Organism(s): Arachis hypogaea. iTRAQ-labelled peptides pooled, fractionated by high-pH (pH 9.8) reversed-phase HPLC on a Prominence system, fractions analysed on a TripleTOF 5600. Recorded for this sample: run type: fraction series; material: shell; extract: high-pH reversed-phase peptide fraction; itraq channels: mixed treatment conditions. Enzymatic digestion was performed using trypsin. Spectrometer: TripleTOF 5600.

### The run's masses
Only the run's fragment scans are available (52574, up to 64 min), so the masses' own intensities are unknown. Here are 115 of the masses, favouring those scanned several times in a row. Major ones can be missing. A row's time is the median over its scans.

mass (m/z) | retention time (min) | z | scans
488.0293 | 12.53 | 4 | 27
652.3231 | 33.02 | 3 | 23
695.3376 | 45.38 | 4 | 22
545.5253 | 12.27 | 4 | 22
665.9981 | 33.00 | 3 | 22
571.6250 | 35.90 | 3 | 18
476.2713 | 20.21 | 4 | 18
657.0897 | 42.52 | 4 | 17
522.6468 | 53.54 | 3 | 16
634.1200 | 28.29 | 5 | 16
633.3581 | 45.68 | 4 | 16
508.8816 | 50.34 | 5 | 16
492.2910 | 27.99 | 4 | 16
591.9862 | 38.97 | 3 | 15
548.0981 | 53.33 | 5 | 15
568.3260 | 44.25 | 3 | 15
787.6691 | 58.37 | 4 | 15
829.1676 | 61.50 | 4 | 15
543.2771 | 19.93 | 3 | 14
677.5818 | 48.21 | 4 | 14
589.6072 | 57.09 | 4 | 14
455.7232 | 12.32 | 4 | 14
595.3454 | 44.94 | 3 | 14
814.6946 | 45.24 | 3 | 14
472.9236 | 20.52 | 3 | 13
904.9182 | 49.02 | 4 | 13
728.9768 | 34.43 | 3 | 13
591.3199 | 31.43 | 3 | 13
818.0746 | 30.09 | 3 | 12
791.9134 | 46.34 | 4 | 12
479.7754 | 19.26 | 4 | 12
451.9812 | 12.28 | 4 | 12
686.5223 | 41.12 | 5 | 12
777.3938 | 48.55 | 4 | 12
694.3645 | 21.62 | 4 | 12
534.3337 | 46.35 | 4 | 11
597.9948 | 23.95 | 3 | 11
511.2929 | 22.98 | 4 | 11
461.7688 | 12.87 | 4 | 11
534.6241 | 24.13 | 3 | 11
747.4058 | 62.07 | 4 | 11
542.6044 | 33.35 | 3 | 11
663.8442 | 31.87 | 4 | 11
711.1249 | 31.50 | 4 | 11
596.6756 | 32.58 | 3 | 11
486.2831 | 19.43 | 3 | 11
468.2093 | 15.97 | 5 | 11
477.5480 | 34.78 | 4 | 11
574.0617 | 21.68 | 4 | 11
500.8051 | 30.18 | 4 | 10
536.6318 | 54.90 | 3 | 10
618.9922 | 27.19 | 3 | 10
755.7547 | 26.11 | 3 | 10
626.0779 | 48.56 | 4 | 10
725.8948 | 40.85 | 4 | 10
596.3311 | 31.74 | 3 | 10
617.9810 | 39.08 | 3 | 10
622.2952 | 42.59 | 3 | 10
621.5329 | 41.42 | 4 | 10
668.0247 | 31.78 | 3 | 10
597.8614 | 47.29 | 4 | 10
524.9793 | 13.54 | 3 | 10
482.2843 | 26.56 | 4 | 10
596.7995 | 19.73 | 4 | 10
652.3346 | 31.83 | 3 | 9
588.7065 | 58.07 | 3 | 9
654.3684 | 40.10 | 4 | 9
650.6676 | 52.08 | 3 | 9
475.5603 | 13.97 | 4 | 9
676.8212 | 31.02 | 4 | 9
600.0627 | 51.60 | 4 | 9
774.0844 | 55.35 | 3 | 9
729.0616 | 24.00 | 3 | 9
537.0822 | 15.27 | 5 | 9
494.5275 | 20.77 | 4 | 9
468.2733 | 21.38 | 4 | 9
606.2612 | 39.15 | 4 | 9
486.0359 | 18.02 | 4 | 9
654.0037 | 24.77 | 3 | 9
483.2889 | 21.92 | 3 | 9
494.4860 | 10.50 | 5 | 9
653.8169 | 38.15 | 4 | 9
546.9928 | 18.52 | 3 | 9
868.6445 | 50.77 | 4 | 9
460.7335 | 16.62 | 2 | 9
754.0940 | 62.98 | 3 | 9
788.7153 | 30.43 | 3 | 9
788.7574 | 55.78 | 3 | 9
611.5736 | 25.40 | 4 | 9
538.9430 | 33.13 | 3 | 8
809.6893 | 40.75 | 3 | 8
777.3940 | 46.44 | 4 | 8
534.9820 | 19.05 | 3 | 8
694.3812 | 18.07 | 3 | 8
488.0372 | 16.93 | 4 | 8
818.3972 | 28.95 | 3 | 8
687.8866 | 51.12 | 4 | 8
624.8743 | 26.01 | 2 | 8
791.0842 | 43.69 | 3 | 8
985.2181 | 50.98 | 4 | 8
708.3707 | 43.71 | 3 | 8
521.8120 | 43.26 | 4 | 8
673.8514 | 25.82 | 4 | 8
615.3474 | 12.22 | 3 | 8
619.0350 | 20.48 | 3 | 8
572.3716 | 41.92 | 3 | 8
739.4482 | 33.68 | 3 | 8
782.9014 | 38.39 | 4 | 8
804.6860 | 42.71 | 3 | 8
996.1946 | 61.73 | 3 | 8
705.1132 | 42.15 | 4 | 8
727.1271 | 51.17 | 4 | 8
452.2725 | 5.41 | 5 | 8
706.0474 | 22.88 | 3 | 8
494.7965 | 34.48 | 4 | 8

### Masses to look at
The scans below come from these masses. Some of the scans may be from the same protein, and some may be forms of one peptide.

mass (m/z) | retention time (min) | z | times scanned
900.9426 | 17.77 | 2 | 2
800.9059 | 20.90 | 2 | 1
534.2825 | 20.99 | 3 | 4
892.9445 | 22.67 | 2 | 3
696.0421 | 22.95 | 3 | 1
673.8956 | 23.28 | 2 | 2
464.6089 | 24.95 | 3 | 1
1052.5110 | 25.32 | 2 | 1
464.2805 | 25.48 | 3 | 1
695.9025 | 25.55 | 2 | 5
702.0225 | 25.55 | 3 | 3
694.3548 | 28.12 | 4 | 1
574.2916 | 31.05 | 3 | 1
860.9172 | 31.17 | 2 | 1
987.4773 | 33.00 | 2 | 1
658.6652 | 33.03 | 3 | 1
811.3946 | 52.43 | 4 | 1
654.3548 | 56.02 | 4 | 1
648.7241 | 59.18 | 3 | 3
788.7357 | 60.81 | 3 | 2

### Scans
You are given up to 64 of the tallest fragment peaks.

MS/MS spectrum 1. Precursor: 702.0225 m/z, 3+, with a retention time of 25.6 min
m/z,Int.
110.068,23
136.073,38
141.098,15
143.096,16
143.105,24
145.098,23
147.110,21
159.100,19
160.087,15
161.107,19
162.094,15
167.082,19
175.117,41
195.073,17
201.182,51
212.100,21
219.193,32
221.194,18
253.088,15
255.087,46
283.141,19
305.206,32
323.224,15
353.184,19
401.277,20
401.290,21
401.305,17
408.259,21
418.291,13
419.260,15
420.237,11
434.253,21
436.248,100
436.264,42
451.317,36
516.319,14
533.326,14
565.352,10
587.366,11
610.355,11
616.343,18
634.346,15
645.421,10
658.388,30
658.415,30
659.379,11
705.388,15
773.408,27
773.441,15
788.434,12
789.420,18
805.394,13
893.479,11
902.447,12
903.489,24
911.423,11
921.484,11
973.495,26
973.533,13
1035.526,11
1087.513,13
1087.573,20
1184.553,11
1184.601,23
Peptide call: [+304.2054]-MPTATNPNAEDAADLLR (0.99)
Fragment annotation: 175.12 [y1], 401.29 [y3], 516.32 [y4], 658.39 [y6], 773.41 [y7], 902.45 [y8], 973.50 [y9], 1184.60 [y11], 436.25 [b1], 634.35 [b3], 705.39 [b4], 616.34 [b3-H2O], 788.43 [b5-H2O], 408.26 [a1], 283.14 [internal-PNA]

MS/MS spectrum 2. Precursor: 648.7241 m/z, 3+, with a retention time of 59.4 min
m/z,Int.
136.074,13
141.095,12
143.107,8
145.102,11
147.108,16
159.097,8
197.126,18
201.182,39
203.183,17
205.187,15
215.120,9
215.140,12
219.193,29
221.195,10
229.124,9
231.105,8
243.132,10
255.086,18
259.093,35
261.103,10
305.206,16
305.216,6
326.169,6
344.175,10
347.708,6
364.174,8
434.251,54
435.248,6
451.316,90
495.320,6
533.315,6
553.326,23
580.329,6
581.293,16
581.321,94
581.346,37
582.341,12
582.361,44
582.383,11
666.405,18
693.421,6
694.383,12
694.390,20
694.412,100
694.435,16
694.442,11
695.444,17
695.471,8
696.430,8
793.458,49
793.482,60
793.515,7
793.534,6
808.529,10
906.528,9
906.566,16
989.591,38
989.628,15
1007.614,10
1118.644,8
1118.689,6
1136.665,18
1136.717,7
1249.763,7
Peptide call: [+304.2054]-EFLVLTELLMK[+304.2054] (0.99)
Fragment annotation: 451.32 [y1], 582.36 [y2], 695.44 [y3], 808.53 [y4], 434.25 [b1], 581.32 [b2], 694.41 [b3], 793.48 [b4], 906.57 [b5], 1007.61 [b6], 1136.67 [b7], 989.59 [b6-H2O], 1118.64 [b7-H2O], 553.33 [a2], 666.41 [a3], 215.14 [internal-LT], 305.22 [intact tag]

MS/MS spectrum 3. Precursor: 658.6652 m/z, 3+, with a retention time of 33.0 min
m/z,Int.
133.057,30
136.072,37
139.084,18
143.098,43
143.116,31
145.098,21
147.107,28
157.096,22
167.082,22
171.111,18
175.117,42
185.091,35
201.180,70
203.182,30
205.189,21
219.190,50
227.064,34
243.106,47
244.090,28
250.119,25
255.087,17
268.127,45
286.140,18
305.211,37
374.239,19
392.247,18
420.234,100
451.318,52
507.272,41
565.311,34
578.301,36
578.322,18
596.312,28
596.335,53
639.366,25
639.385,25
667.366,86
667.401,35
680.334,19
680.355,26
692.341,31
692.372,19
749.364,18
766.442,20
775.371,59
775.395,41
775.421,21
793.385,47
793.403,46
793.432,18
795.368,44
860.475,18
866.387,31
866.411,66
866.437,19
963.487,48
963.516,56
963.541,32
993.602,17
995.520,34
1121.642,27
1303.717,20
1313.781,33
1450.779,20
Peptide call: [+304.2054]-SFGAVGDGLADDTAAFR (0.99)
Fragment annotation: 175.12 [y1], 565.31 [y5], 680.33 [y6], 795.37 [y7], 866.41 [y8], 392.25 [b1], 596.34 [b3], 667.37 [b4], 766.44 [b5], 995.52 [b8], 578.32 [b3-H2O], 286.14 [internal-DGL], 305.21 [intact tag]

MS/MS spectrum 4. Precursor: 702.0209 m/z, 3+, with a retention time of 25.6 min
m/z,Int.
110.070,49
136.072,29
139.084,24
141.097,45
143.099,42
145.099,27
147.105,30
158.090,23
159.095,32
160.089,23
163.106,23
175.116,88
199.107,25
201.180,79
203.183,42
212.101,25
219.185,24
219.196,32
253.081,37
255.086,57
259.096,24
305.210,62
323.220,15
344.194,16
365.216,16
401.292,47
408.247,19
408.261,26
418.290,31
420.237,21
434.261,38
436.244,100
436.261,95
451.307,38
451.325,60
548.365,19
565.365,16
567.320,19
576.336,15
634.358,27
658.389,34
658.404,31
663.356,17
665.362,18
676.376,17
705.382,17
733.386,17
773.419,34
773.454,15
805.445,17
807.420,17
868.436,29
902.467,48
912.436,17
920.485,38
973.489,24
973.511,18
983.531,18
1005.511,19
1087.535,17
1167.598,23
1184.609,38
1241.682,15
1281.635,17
Same precursor as scan 1 and at about the same time. Recurring here: scan 1's b4, y1, y3, y6, y7, y8, y9 and y11.
Peptide call: [+304.2054]-MPTATNPNAEDAADLLR (0.99)
Fragment annotation: 175.12 [y1], 401.29 [y3], 658.39 [y6], 773.42 [y7], 902.47 [y8], 973.49 [y9], 1087.54 [y10], 1184.61 [y11], 436.26 [b1], 634.36 [b3], 705.38 [b4], 920.49 [b6], 158.09 [y1-NH3], 408.26 [a1]

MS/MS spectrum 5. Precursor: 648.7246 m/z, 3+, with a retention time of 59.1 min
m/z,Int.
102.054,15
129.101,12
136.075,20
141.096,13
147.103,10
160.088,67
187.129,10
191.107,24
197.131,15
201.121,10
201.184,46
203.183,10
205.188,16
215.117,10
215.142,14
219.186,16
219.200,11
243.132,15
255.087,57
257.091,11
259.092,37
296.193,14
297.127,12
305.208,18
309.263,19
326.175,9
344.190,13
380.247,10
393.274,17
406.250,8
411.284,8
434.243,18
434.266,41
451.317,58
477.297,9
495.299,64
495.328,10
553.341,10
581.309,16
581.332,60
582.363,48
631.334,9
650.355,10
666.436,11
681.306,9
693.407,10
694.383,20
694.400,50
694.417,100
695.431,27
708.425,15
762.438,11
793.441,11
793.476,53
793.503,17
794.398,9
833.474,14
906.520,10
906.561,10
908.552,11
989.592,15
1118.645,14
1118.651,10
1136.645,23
The same precursor as scan 2 and at about the same time. The peaks in common include scan 2's b2, b3, b4, b5, b7, y1, y2 and y3.
Peptide call: [+304.2054]-EFLVLTELLMK[+304.2054] (0.99)
Fragment annotation: 451.32 [y1], 582.36 [y2], 695.43 [y3], 581.33 [b2], 694.40 [b3], 793.48 [b4], 906.56 [b5], 1136.65 [b7], 989.59 [b6-H2O], 1118.65 [b7-H2O], 102.05 [immonium E]

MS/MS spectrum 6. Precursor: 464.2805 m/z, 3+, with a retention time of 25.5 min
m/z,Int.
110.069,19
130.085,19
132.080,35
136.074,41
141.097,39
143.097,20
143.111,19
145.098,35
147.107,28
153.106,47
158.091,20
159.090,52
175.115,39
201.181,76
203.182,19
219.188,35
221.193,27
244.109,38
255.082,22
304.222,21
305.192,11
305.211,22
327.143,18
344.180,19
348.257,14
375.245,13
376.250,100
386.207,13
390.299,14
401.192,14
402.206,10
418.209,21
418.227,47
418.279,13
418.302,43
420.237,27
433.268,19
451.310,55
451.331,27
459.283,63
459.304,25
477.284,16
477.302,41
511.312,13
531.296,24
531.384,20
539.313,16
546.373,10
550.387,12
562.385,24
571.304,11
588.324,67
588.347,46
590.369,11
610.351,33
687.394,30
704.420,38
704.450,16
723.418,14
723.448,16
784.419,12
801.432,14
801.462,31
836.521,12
Peptide call: [+304.2054]-ATLNVGIGWR (0.99)
Fragment annotation: 418.23 [y3], 531.30 [y4], 588.32 [y5], 687.39 [y6], 801.43 [y7], 376.25 [b1], 477.30 [b2], 704.42 [b4], 158.09 [y1-NH3], 401.19 [y3-NH3], 571.30 [y5-NH3], 784.42 [y7-NH3], 459.28 [b2-H2O], 348.26 [a1], 562.39 [a3], 159.09 [immonium W], 305.21 [intact tag]

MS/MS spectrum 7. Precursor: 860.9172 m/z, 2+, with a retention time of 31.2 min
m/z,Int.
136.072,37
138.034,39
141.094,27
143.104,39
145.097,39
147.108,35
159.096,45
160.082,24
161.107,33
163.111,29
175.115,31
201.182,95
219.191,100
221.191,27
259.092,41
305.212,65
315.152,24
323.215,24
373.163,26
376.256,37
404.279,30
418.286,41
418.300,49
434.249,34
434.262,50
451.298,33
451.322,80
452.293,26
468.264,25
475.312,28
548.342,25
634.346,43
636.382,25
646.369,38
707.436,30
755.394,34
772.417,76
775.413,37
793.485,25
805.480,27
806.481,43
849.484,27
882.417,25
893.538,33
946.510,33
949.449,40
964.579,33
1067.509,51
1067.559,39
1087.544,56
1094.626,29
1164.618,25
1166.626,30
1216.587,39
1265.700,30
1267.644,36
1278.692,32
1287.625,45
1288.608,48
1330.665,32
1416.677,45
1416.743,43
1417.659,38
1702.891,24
Peptide call: [+304.2054]-EAEWEPSLNWR (0.90)
Fragment annotation: 772.42 [y6], 1087.54 [y8], 1216.59 [y9], 1287.63 [y10], 434.26 [b1], 634.35 [b3], 755.39 [y6-NH3]

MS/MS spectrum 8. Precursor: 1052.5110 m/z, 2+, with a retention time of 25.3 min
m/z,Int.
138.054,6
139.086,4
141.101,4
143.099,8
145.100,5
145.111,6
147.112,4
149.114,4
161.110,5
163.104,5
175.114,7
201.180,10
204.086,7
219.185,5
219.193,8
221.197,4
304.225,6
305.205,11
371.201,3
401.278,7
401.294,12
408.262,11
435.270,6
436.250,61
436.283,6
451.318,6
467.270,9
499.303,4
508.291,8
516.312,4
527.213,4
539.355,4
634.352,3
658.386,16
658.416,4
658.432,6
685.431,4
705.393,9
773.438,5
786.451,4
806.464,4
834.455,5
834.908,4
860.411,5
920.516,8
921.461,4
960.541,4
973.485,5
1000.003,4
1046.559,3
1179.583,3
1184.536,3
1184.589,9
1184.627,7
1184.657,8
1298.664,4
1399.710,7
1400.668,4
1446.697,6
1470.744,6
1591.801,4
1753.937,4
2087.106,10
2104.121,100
Same neutral mass as scan 4, at another charge and at about the same time. Shared peaks include that scan's b1, b3, b4, y3, y6, y9 and y11.
Peptide call: [+304.2054]-MPTATNPNAEDAADLLR (0.99)
Fragment annotation: 401.29 [y3], 516.31 [y4], 658.39 [y6], 973.49 [y9], 1184.59 [y11], 1470.74 [y14], 834.91 [y16(2+)], 436.25 [b1], 634.35 [b3], 705.39 [b4], 1446.70 [b11], 408.26 [a1]

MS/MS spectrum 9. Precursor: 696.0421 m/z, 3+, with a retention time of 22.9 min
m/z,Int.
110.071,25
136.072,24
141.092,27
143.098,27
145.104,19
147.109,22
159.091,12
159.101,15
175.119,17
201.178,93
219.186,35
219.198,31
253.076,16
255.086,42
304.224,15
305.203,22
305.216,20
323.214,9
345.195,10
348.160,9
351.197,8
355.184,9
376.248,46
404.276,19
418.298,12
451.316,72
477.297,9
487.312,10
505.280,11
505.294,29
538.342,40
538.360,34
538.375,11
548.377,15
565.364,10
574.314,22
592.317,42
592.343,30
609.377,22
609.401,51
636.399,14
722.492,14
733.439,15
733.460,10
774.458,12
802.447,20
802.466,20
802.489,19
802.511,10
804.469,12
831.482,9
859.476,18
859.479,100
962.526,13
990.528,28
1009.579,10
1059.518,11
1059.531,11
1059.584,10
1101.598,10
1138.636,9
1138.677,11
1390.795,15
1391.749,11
Peptide call: [+304.2054]-AESPLGMSASEIASK[+304.2054] (0.99)
Fragment annotation: 451.32 [y1], 538.34 [y2], 609.38 [y3], 305.20 [y3(2+)], 1009.58 [y7], 376.25 [b1], 505.29 [b2], 592.32 [b3], 802.47 [b5], 859.48 [b6], 990.53 [b7], 574.31 [b3-H2O], 1059.53 [b8-H2O], 477.30 [a2], 831.48 [a6], 962.53 [a7]

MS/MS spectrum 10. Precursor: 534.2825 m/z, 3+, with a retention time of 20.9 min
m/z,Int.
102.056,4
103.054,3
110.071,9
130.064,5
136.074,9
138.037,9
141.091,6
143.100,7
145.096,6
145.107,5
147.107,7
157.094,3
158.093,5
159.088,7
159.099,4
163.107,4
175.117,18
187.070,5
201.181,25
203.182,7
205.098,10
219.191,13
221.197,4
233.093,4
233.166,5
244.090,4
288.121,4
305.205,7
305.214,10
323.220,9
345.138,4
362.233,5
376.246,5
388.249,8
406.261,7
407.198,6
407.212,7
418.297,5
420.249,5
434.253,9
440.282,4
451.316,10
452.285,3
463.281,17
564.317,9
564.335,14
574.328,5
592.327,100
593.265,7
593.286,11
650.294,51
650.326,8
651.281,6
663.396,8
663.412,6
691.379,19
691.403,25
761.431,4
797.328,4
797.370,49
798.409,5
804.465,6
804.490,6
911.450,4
Peptide call: [+304.2054]-TGEVIFGGETMR (0.99)
Fragment annotation: 175.12 [y1], 407.21 [y3], 593.27 [y5], 650.29 [y6], 797.37 [y7], 406.26 [b1], 463.28 [b2], 592.33 [b3], 691.40 [b4], 804.47 [b5], 158.09 [y1-NH3], 564.34 [a3], 663.40 [a4], 205.10 [internal-FG], 288.12 [internal-GET], 345.14 [internal-GGET], 102.06 [immonium E], 305.21 [intact tag]

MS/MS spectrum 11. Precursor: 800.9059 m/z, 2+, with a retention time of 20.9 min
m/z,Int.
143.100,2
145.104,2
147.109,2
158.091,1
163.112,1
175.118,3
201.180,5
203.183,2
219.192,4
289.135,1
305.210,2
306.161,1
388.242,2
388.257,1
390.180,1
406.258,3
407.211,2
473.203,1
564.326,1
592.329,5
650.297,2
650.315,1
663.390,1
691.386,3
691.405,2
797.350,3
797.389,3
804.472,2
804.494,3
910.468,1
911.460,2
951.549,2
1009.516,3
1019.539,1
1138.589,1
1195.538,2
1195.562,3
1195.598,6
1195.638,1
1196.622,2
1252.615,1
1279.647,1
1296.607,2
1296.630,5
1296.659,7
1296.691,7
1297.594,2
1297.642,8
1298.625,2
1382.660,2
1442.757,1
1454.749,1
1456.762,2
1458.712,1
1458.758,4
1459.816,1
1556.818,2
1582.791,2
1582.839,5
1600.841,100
Same neutral mass as scan 10, in a different charge state and at about the same time. Recurring here: that scan's b1, b3, b5, y1, y3 and y6.
Peptide call: [+304.2054]-TGEVIFGGETMR (0.99)
Fragment annotation: 175.12 [y1], 306.16 [y2], 407.21 [y3], 650.30 [y6], 797.35 [y7], 1009.52 [y9], 1195.56 [y11], 406.26 [b1], 592.33 [b3], 691.39 [b4], 804.47 [b5], 951.55 [b6], 158.09 [y1-NH3], 289.14 [y2-NH3], 390.18 [y3-NH3], 564.33 [a3], 1600.84 [precursor], 305.21 [intact tag]

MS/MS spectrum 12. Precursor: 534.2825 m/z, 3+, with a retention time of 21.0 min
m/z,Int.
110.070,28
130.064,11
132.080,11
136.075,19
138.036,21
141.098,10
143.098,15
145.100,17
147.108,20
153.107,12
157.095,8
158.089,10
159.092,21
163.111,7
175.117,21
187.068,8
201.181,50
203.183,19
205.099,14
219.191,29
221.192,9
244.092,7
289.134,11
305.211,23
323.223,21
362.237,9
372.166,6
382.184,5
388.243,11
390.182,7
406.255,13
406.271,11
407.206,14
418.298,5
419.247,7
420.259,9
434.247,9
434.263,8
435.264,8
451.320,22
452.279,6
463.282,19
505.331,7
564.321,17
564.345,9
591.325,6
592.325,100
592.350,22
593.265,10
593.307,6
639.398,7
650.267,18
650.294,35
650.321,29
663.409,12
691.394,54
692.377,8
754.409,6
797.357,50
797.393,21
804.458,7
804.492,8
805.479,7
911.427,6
The same precursor as scan 10 and at about the same time. The peaks in common include that scan's b2, b3, b4, y1, y3, y5, y6 and y7.
Peptide call: [+304.2054]-TGEVIFGGETMR (0.99)
Fragment annotation: 175.12 [y1], 407.21 [y3], 593.27 [y5], 650.29 [y6], 797.36 [y7], 406.26 [b1], 463.28 [b2], 592.33 [b3], 691.39 [b4], 804.49 [b5], 289.13 [y2-NH3], 390.18 [y3-NH3], 564.32 [a3], 244.09 [internal-GGE], 305.21 [intact tag]

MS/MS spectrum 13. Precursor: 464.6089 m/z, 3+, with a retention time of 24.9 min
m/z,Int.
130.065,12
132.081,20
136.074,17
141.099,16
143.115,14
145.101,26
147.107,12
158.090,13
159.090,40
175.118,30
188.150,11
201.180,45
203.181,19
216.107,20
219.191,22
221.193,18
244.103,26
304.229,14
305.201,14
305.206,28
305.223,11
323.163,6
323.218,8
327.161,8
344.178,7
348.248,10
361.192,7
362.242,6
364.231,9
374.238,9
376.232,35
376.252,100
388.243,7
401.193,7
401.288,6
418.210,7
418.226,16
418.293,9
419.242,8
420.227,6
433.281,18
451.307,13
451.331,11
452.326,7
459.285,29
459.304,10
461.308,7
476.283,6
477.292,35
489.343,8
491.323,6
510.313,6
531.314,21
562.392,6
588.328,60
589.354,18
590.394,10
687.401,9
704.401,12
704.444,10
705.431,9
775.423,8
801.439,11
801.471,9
Peptide call: [+304.2054]-ATLNVGIGWR isolated at M+1 (0.98)
Fragment annotation: 175.12 [y1], 361.19 [y2], 418.23 [y3], 531.31 [y4], 588.33 [y5], 687.40 [y6], 801.44 [y7], 376.25 [b1], 477.29 [b2], 158.09 [y1-NH3], 344.18 [y2-NH3], 401.19 [y3-NH3], 459.29 [b2-H2O], 348.25 [a1], 562.39 [a3], 159.09 [immonium W]

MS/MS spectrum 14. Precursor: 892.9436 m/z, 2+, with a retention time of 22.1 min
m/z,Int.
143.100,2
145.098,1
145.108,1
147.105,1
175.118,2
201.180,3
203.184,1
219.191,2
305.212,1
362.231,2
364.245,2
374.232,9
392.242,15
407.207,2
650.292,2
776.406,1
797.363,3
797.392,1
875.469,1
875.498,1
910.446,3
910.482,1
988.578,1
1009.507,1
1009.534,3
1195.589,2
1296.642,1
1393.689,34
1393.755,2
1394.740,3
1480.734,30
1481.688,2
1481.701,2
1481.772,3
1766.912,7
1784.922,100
Compared with scan 10, this peptide measures about 184.05 Da heavier. Shared peaks include that scan's y1, y3, y6 and y7. Moved by the same mass: scan 10's b4 to 875.47 (b6 here).
Peptide call: [+304.2054]-SPTGEVIFGGETMR (0.99)
Fragment annotation: 175.12 [y1], 407.21 [y3], 650.29 [y6], 797.36 [y7], 910.45 [y8], 1009.51 [y9], 1195.59 [y11], 1296.64 [y12], 1393.69 [y13], 392.24 [b1], 776.41 [b5], 875.47 [b6], 988.58 [b7], 364.25 [a1], 1784.92 [precursor], 305.21 [intact tag]

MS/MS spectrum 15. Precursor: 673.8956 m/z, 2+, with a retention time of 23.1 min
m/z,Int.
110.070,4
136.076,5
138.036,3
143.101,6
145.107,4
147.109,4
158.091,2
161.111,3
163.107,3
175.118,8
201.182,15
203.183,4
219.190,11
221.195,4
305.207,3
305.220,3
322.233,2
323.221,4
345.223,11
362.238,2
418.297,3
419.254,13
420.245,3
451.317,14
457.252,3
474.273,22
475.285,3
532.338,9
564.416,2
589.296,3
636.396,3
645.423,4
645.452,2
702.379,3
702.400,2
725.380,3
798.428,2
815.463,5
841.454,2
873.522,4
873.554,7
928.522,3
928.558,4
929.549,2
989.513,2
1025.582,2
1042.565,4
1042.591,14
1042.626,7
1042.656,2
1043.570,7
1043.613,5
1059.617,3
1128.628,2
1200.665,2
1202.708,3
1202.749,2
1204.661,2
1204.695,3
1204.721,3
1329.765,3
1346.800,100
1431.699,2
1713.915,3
Peptide call: [+304.2054]-NILLN[+0.9840]EGIR (0.99)
Fragment annotation: 175.12 [y1], 345.22 [y3], 474.27 [y4], 589.30 [y5], 702.38 [y6], 815.46 [y7], 928.56 [y8], 419.25 [b1], 532.34 [b2], 645.42 [b3], 873.52 [b5], 1059.62 [b7], 158.09 [y1-NH3], 798.43 [y7-NH3], 1042.57 [b7-NH3], 1346.80 [precursor]

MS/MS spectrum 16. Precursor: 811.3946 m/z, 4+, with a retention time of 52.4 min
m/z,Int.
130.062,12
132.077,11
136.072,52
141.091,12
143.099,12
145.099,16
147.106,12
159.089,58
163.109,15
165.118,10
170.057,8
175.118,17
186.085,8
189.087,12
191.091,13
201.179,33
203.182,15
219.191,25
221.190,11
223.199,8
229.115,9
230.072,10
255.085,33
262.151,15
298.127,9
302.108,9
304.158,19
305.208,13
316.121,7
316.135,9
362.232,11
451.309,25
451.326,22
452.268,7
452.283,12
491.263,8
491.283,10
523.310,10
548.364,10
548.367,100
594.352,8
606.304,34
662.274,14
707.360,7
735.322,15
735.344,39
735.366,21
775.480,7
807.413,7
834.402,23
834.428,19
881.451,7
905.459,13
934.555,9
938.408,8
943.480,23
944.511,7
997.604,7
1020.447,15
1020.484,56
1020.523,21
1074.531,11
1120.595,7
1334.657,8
Peptide call: [+304.2054]-GEDEVADWQGQEWELYLDNLPK[+304.2054] (0.90)
Fragment annotation: 451.33 [y1], 548.37 [y2], 362.23 [b1], 491.28 [b2], 606.30 [b3], 735.34 [b4], 834.40 [b5], 905.46 [b6], 1020.48 [b7]

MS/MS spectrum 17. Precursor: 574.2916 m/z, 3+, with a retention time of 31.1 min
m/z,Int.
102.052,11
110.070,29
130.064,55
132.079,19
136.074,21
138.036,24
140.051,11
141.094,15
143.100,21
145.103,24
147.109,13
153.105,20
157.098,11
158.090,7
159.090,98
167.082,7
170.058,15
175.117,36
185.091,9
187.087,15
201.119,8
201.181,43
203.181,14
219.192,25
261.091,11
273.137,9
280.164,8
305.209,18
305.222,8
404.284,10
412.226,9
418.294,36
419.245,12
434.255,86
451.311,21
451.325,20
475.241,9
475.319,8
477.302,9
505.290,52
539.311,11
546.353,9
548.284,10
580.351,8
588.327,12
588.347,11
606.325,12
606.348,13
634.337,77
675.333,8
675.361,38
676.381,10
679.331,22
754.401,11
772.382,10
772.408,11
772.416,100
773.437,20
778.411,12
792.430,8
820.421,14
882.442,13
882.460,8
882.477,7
Same neutral mass as scan 7, in a different charge state and at about the same time. Recurring here: that scan's b1, b3 and y6.
Peptide call: [+304.2054]-EAEWEPSLNWR (0.99)
Fragment annotation: 175.12 [y1], 475.24 [y3], 588.33 [y4], 675.36 [y5], 772.41 [y6], 434.26 [b1], 505.29 [b2], 634.34 [b3], 820.42 [b4], 158.09 [y1-NH3], 754.40 [y6-H2O], 477.30 [a2], 606.35 [a3], 159.09 [immonium W]

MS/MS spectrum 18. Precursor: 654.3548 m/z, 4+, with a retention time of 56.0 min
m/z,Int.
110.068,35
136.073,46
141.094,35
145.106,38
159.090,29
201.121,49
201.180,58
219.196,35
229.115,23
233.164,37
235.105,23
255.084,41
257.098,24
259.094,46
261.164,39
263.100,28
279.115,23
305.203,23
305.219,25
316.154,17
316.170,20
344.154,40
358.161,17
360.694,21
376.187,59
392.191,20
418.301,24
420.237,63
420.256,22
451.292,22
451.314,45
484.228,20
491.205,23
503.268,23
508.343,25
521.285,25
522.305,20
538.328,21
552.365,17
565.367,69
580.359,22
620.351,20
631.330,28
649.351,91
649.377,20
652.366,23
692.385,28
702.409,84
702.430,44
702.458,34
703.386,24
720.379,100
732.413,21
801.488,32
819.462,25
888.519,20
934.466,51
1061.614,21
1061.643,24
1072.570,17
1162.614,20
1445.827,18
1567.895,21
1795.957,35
Peptide call: [+304.2054]-DTQAVDLDFLMFLVHGGK[+304.2054] (0.99)
Fragment annotation: 451.31 [y1], 508.34 [y2], 565.37 [y3], 702.43 [y4], 801.49 [y5], 1061.64 [y7], 1795.96 [y13], 732.41 [y17(3+)], 420.24 [b1], 521.29 [b2], 649.35 [b3], 720.38 [b4], 819.46 [b5], 934.47 [b6], 503.27 [b2-H2O], 631.33 [b3-H2O], 692.39 [a4], 376.19 [internal-LDF]

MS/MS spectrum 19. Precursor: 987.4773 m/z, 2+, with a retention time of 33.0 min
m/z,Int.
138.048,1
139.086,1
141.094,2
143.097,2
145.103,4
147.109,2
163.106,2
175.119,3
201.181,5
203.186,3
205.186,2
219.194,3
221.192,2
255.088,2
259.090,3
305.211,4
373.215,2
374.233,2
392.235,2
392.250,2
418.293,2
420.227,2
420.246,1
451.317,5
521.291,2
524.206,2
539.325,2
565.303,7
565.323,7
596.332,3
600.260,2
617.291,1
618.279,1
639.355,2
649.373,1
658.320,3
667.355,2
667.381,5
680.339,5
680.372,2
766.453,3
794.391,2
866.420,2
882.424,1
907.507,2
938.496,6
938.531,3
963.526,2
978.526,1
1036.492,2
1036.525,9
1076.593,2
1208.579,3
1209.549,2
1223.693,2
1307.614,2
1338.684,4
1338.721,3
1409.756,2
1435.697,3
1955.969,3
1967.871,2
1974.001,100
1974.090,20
The same neutral mass as scan 3, at another charge and at about the same time. The peaks in common include that scan's b1, b3, b4, b5, y1, y5 and y6.
Peptide call: [+304.2054]-SFGAVGDGLADDTAAFR (0.90)
Fragment annotation: 175.12 [y1], 565.30 [y5], 680.34 [y6], 1036.49 [y10], 1307.61 [y13], 1435.70 [y15], 392.25 [b1], 596.33 [b3], 667.38 [b4], 766.45 [b5], 938.50 [b7], 649.37 [b4-H2O], 1974.00 [precursor]

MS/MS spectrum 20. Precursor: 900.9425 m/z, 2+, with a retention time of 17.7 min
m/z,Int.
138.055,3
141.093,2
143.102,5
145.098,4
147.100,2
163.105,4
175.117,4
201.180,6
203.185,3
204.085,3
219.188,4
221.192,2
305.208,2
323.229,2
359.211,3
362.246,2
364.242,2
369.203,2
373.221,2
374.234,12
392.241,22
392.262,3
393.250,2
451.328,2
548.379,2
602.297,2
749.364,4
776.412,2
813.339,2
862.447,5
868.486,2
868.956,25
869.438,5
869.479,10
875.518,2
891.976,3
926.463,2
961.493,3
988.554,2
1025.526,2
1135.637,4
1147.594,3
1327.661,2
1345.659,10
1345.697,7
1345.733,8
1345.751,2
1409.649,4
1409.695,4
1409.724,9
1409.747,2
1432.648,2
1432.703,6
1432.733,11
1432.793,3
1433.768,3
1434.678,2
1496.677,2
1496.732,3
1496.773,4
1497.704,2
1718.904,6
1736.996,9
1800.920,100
Compared with scan 14, the neutral mass is about 16.00 Da heavier. Shared peaks include that scan's b1, b5 and y1. Moved by the same mass: scan 14's y9 to 1025.53, y13 to 1409.70.
Peptide call: [+304.2054]-SPTGEVIFGGETM[+15.9949]R (0.90)
Fragment annotation: 175.12 [y1], 1025.53 [y9], 1409.70 [y13], 392.24 [b1], 776.41 [b5], 988.55 [b7], 1135.64 [b8], 749.36 [y7-CH4SO], 862.45 [y8-CH4SO], 1800.92 [precursor]

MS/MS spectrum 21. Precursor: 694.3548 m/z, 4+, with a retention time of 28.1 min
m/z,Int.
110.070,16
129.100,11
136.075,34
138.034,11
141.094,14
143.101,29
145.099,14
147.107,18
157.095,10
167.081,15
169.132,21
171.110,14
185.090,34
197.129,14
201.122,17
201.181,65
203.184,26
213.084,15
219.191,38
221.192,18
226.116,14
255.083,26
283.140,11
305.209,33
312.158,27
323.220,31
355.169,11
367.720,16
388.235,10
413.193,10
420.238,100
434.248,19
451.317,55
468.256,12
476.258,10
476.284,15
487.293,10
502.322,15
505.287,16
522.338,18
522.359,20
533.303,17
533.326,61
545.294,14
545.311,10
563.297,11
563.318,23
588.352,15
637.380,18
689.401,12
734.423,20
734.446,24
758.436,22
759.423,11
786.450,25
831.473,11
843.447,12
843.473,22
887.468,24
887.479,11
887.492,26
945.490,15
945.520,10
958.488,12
Peptide call: [+304.2054]-GNSPVEGVVTLTQDDN[+0.9840]GPTTVNVR (0.75); or [+304.2054]-GNSPVEGVVTLTQDDNGPTTVNVR isolated at M+1 (0.10); or another sequence or form (0.15)
The extra dalton could be deamidation or an isotope peak.
Fragment annotation under the best match: 388.24 [y3], 487.29 [y4], 588.35 [y5], 689.40 [y6], 786.45 [y7], 843.47 [y8], 958.49 [y9], 476.28 [b2], 563.32 [b3], 759.42 [b5], 945.49 [b7], 545.29 [b3-H2O]

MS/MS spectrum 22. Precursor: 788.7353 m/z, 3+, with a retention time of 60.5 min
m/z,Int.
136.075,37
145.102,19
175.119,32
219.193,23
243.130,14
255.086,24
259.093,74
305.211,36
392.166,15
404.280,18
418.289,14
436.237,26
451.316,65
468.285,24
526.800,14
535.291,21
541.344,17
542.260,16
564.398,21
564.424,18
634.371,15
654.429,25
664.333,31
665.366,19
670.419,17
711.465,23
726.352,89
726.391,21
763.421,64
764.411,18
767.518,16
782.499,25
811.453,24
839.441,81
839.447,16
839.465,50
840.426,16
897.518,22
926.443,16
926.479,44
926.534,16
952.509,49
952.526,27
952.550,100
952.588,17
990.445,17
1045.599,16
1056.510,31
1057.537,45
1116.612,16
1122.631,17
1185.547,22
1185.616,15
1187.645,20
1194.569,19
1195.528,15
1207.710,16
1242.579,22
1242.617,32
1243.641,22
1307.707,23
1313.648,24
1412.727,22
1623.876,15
Peptide call: [+304.2054]-YEELLVAGGAMYVEVFNR (0.99)
Fragment annotation: 175.12 [y1], 436.24 [y3], 535.29 [y4], 664.33 [y5], 763.42 [y6], 926.48 [y7], 1242.58 [y11], 1313.65 [y12], 1412.73 [y13], 468.29 [b1], 726.35 [b3], 839.45 [b4], 952.53 [b5], 1122.63 [b7], 1307.71 [b10], 811.45 [a4], 136.08 [immonium Y], 305.21 [intact tag]

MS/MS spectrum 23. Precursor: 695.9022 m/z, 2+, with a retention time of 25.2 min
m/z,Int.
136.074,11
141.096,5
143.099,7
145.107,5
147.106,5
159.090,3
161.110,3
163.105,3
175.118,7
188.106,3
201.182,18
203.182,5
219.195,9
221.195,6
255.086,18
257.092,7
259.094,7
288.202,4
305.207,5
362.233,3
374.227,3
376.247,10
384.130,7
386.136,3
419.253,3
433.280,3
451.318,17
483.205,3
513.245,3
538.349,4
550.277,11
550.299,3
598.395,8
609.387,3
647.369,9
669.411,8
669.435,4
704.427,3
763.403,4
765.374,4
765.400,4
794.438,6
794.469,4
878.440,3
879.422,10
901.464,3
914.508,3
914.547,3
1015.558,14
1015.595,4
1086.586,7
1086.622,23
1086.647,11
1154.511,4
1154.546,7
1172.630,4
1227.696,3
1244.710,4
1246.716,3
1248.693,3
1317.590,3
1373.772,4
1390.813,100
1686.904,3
Peptide call: [+304.2054]-ATLNVGIGWR (0.90)
Fragment annotation: 175.12 [y1], 914.51 [y8], 1015.56 [y9], 376.25 [b1], 159.09 [immonium W], 305.21 [intact tag]

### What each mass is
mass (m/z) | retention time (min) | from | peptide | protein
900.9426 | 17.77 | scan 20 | [+304.2054]-SPTGEVIFGGETM[+15.9949]R | Photosystem II D2 protein (A0A6B9V8M8)
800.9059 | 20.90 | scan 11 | [+304.2054]-TGEVIFGGETMR | Photosystem II D2 protein (A0A6B9V8M8)
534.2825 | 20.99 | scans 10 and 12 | [+304.2054]-TGEVIFGGETMR | Photosystem II D2 protein (A0A6B9V8M8)
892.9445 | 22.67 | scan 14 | [+304.2054]-SPTGEVIFGGETMR | Photosystem II D2 protein (A0A6B9V8M8)
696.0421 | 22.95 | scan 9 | [+304.2054]-AESPLGMSASEIASK[+304.2054] | O-methyltransferase domain-containing protein (A0A444XAY6)
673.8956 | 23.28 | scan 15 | [+304.2054]-NILLN[+0.9840]EGIR | a variant or close relative of Photosystem II D2 protein (A0A6B9V8M8)
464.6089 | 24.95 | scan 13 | [+304.2054]-ATLNVGIGWR isolated at M+1 | Leucine aminopeptidase (A0A444XUU8)
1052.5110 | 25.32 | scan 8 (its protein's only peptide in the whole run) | [+304.2054]-MPTATNPNAEDAADLLR | Uncharacterized protein (A0A444ZTK6) (rests on one peptide)
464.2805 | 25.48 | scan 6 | [+304.2054]-ATLNVGIGWR | Leucine aminopeptidase (A0A444XUU8)
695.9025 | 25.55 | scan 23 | [+304.2054]-ATLNVGIGWR | Leucine aminopeptidase (A0A444XUU8)
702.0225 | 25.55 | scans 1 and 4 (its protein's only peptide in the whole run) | [+304.2054]-MPTATNPNAEDAADLLR | Uncharacterized protein (A0A444ZTK6) (rests on one peptide)
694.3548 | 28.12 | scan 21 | [+304.2054]-GNSPVEGVVTLTQDDN[+0.9840]GPTTVNVR (uncertain) | Superoxide dismutase [Cu-Zn] (A0A445E4U2)
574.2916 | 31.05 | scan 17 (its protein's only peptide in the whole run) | [+304.2054]-EAEWEPSLNWR | SGNH hydrolase-type esterase domain-containing protein (A0A444ZPA9) (rests on one peptide)
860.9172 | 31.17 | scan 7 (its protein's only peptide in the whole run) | [+304.2054]-EAEWEPSLNWR | SGNH hydrolase-type esterase domain-containing protein (A0A444ZPA9) (rests on one peptide)
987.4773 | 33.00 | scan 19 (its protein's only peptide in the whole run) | [+304.2054]-SFGAVGDGLADDTAAFR | Polygalacturonase (A0A445DLY4) (rests on one peptide)
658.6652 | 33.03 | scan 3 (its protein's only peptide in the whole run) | [+304.2054]-SFGAVGDGLADDTAAFR | Polygalacturonase (A0A445DLY4) (rests on one peptide)
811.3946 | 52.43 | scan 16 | [+304.2054]-GEDEVADWQGQEWELYLDNLPK[+304.2054] | Leucine aminopeptidase (A0A444XUU8)
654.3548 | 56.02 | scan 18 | [+304.2054]-DTQAVDLDFLMFLVHGGK[+304.2054] | O-methyltransferase domain-containing protein (A0A444XAY6)
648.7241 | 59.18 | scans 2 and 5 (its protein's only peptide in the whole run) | [+304.2054]-EFLVLTELLMK[+304.2054] | BAG family molecular chaperone regulator 4 (A0A445EAF9) (rests on one peptide)
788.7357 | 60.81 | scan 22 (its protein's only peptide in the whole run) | [+304.2054]-YEELLVAGGAMYVEVFNR | 30S ribosomal protein S6 alpha (A0A445DV31) (rests on one peptide)

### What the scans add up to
- Scans 6, 13, 16 and 23: 2 peptides of Leucine aminopeptidase (Ahy_B09g099503, A0A444XUU8). These scans cover residues 346-355 and 486-507 of its 609 residues.
- Scans 9 and 18: 2 peptides of O-methyltransferase domain-containing protein (Ahy_B10g106469, A0A444XAY6). These scans cover residues 48-62 and 313-330 of its 367 residues.
- Scans 10, 11, 12, 14, 15 and 20: 3 peptides of Photosystem II D2 protein (DS421_19g655850, A0A6B9V8M8) or of its close relatives.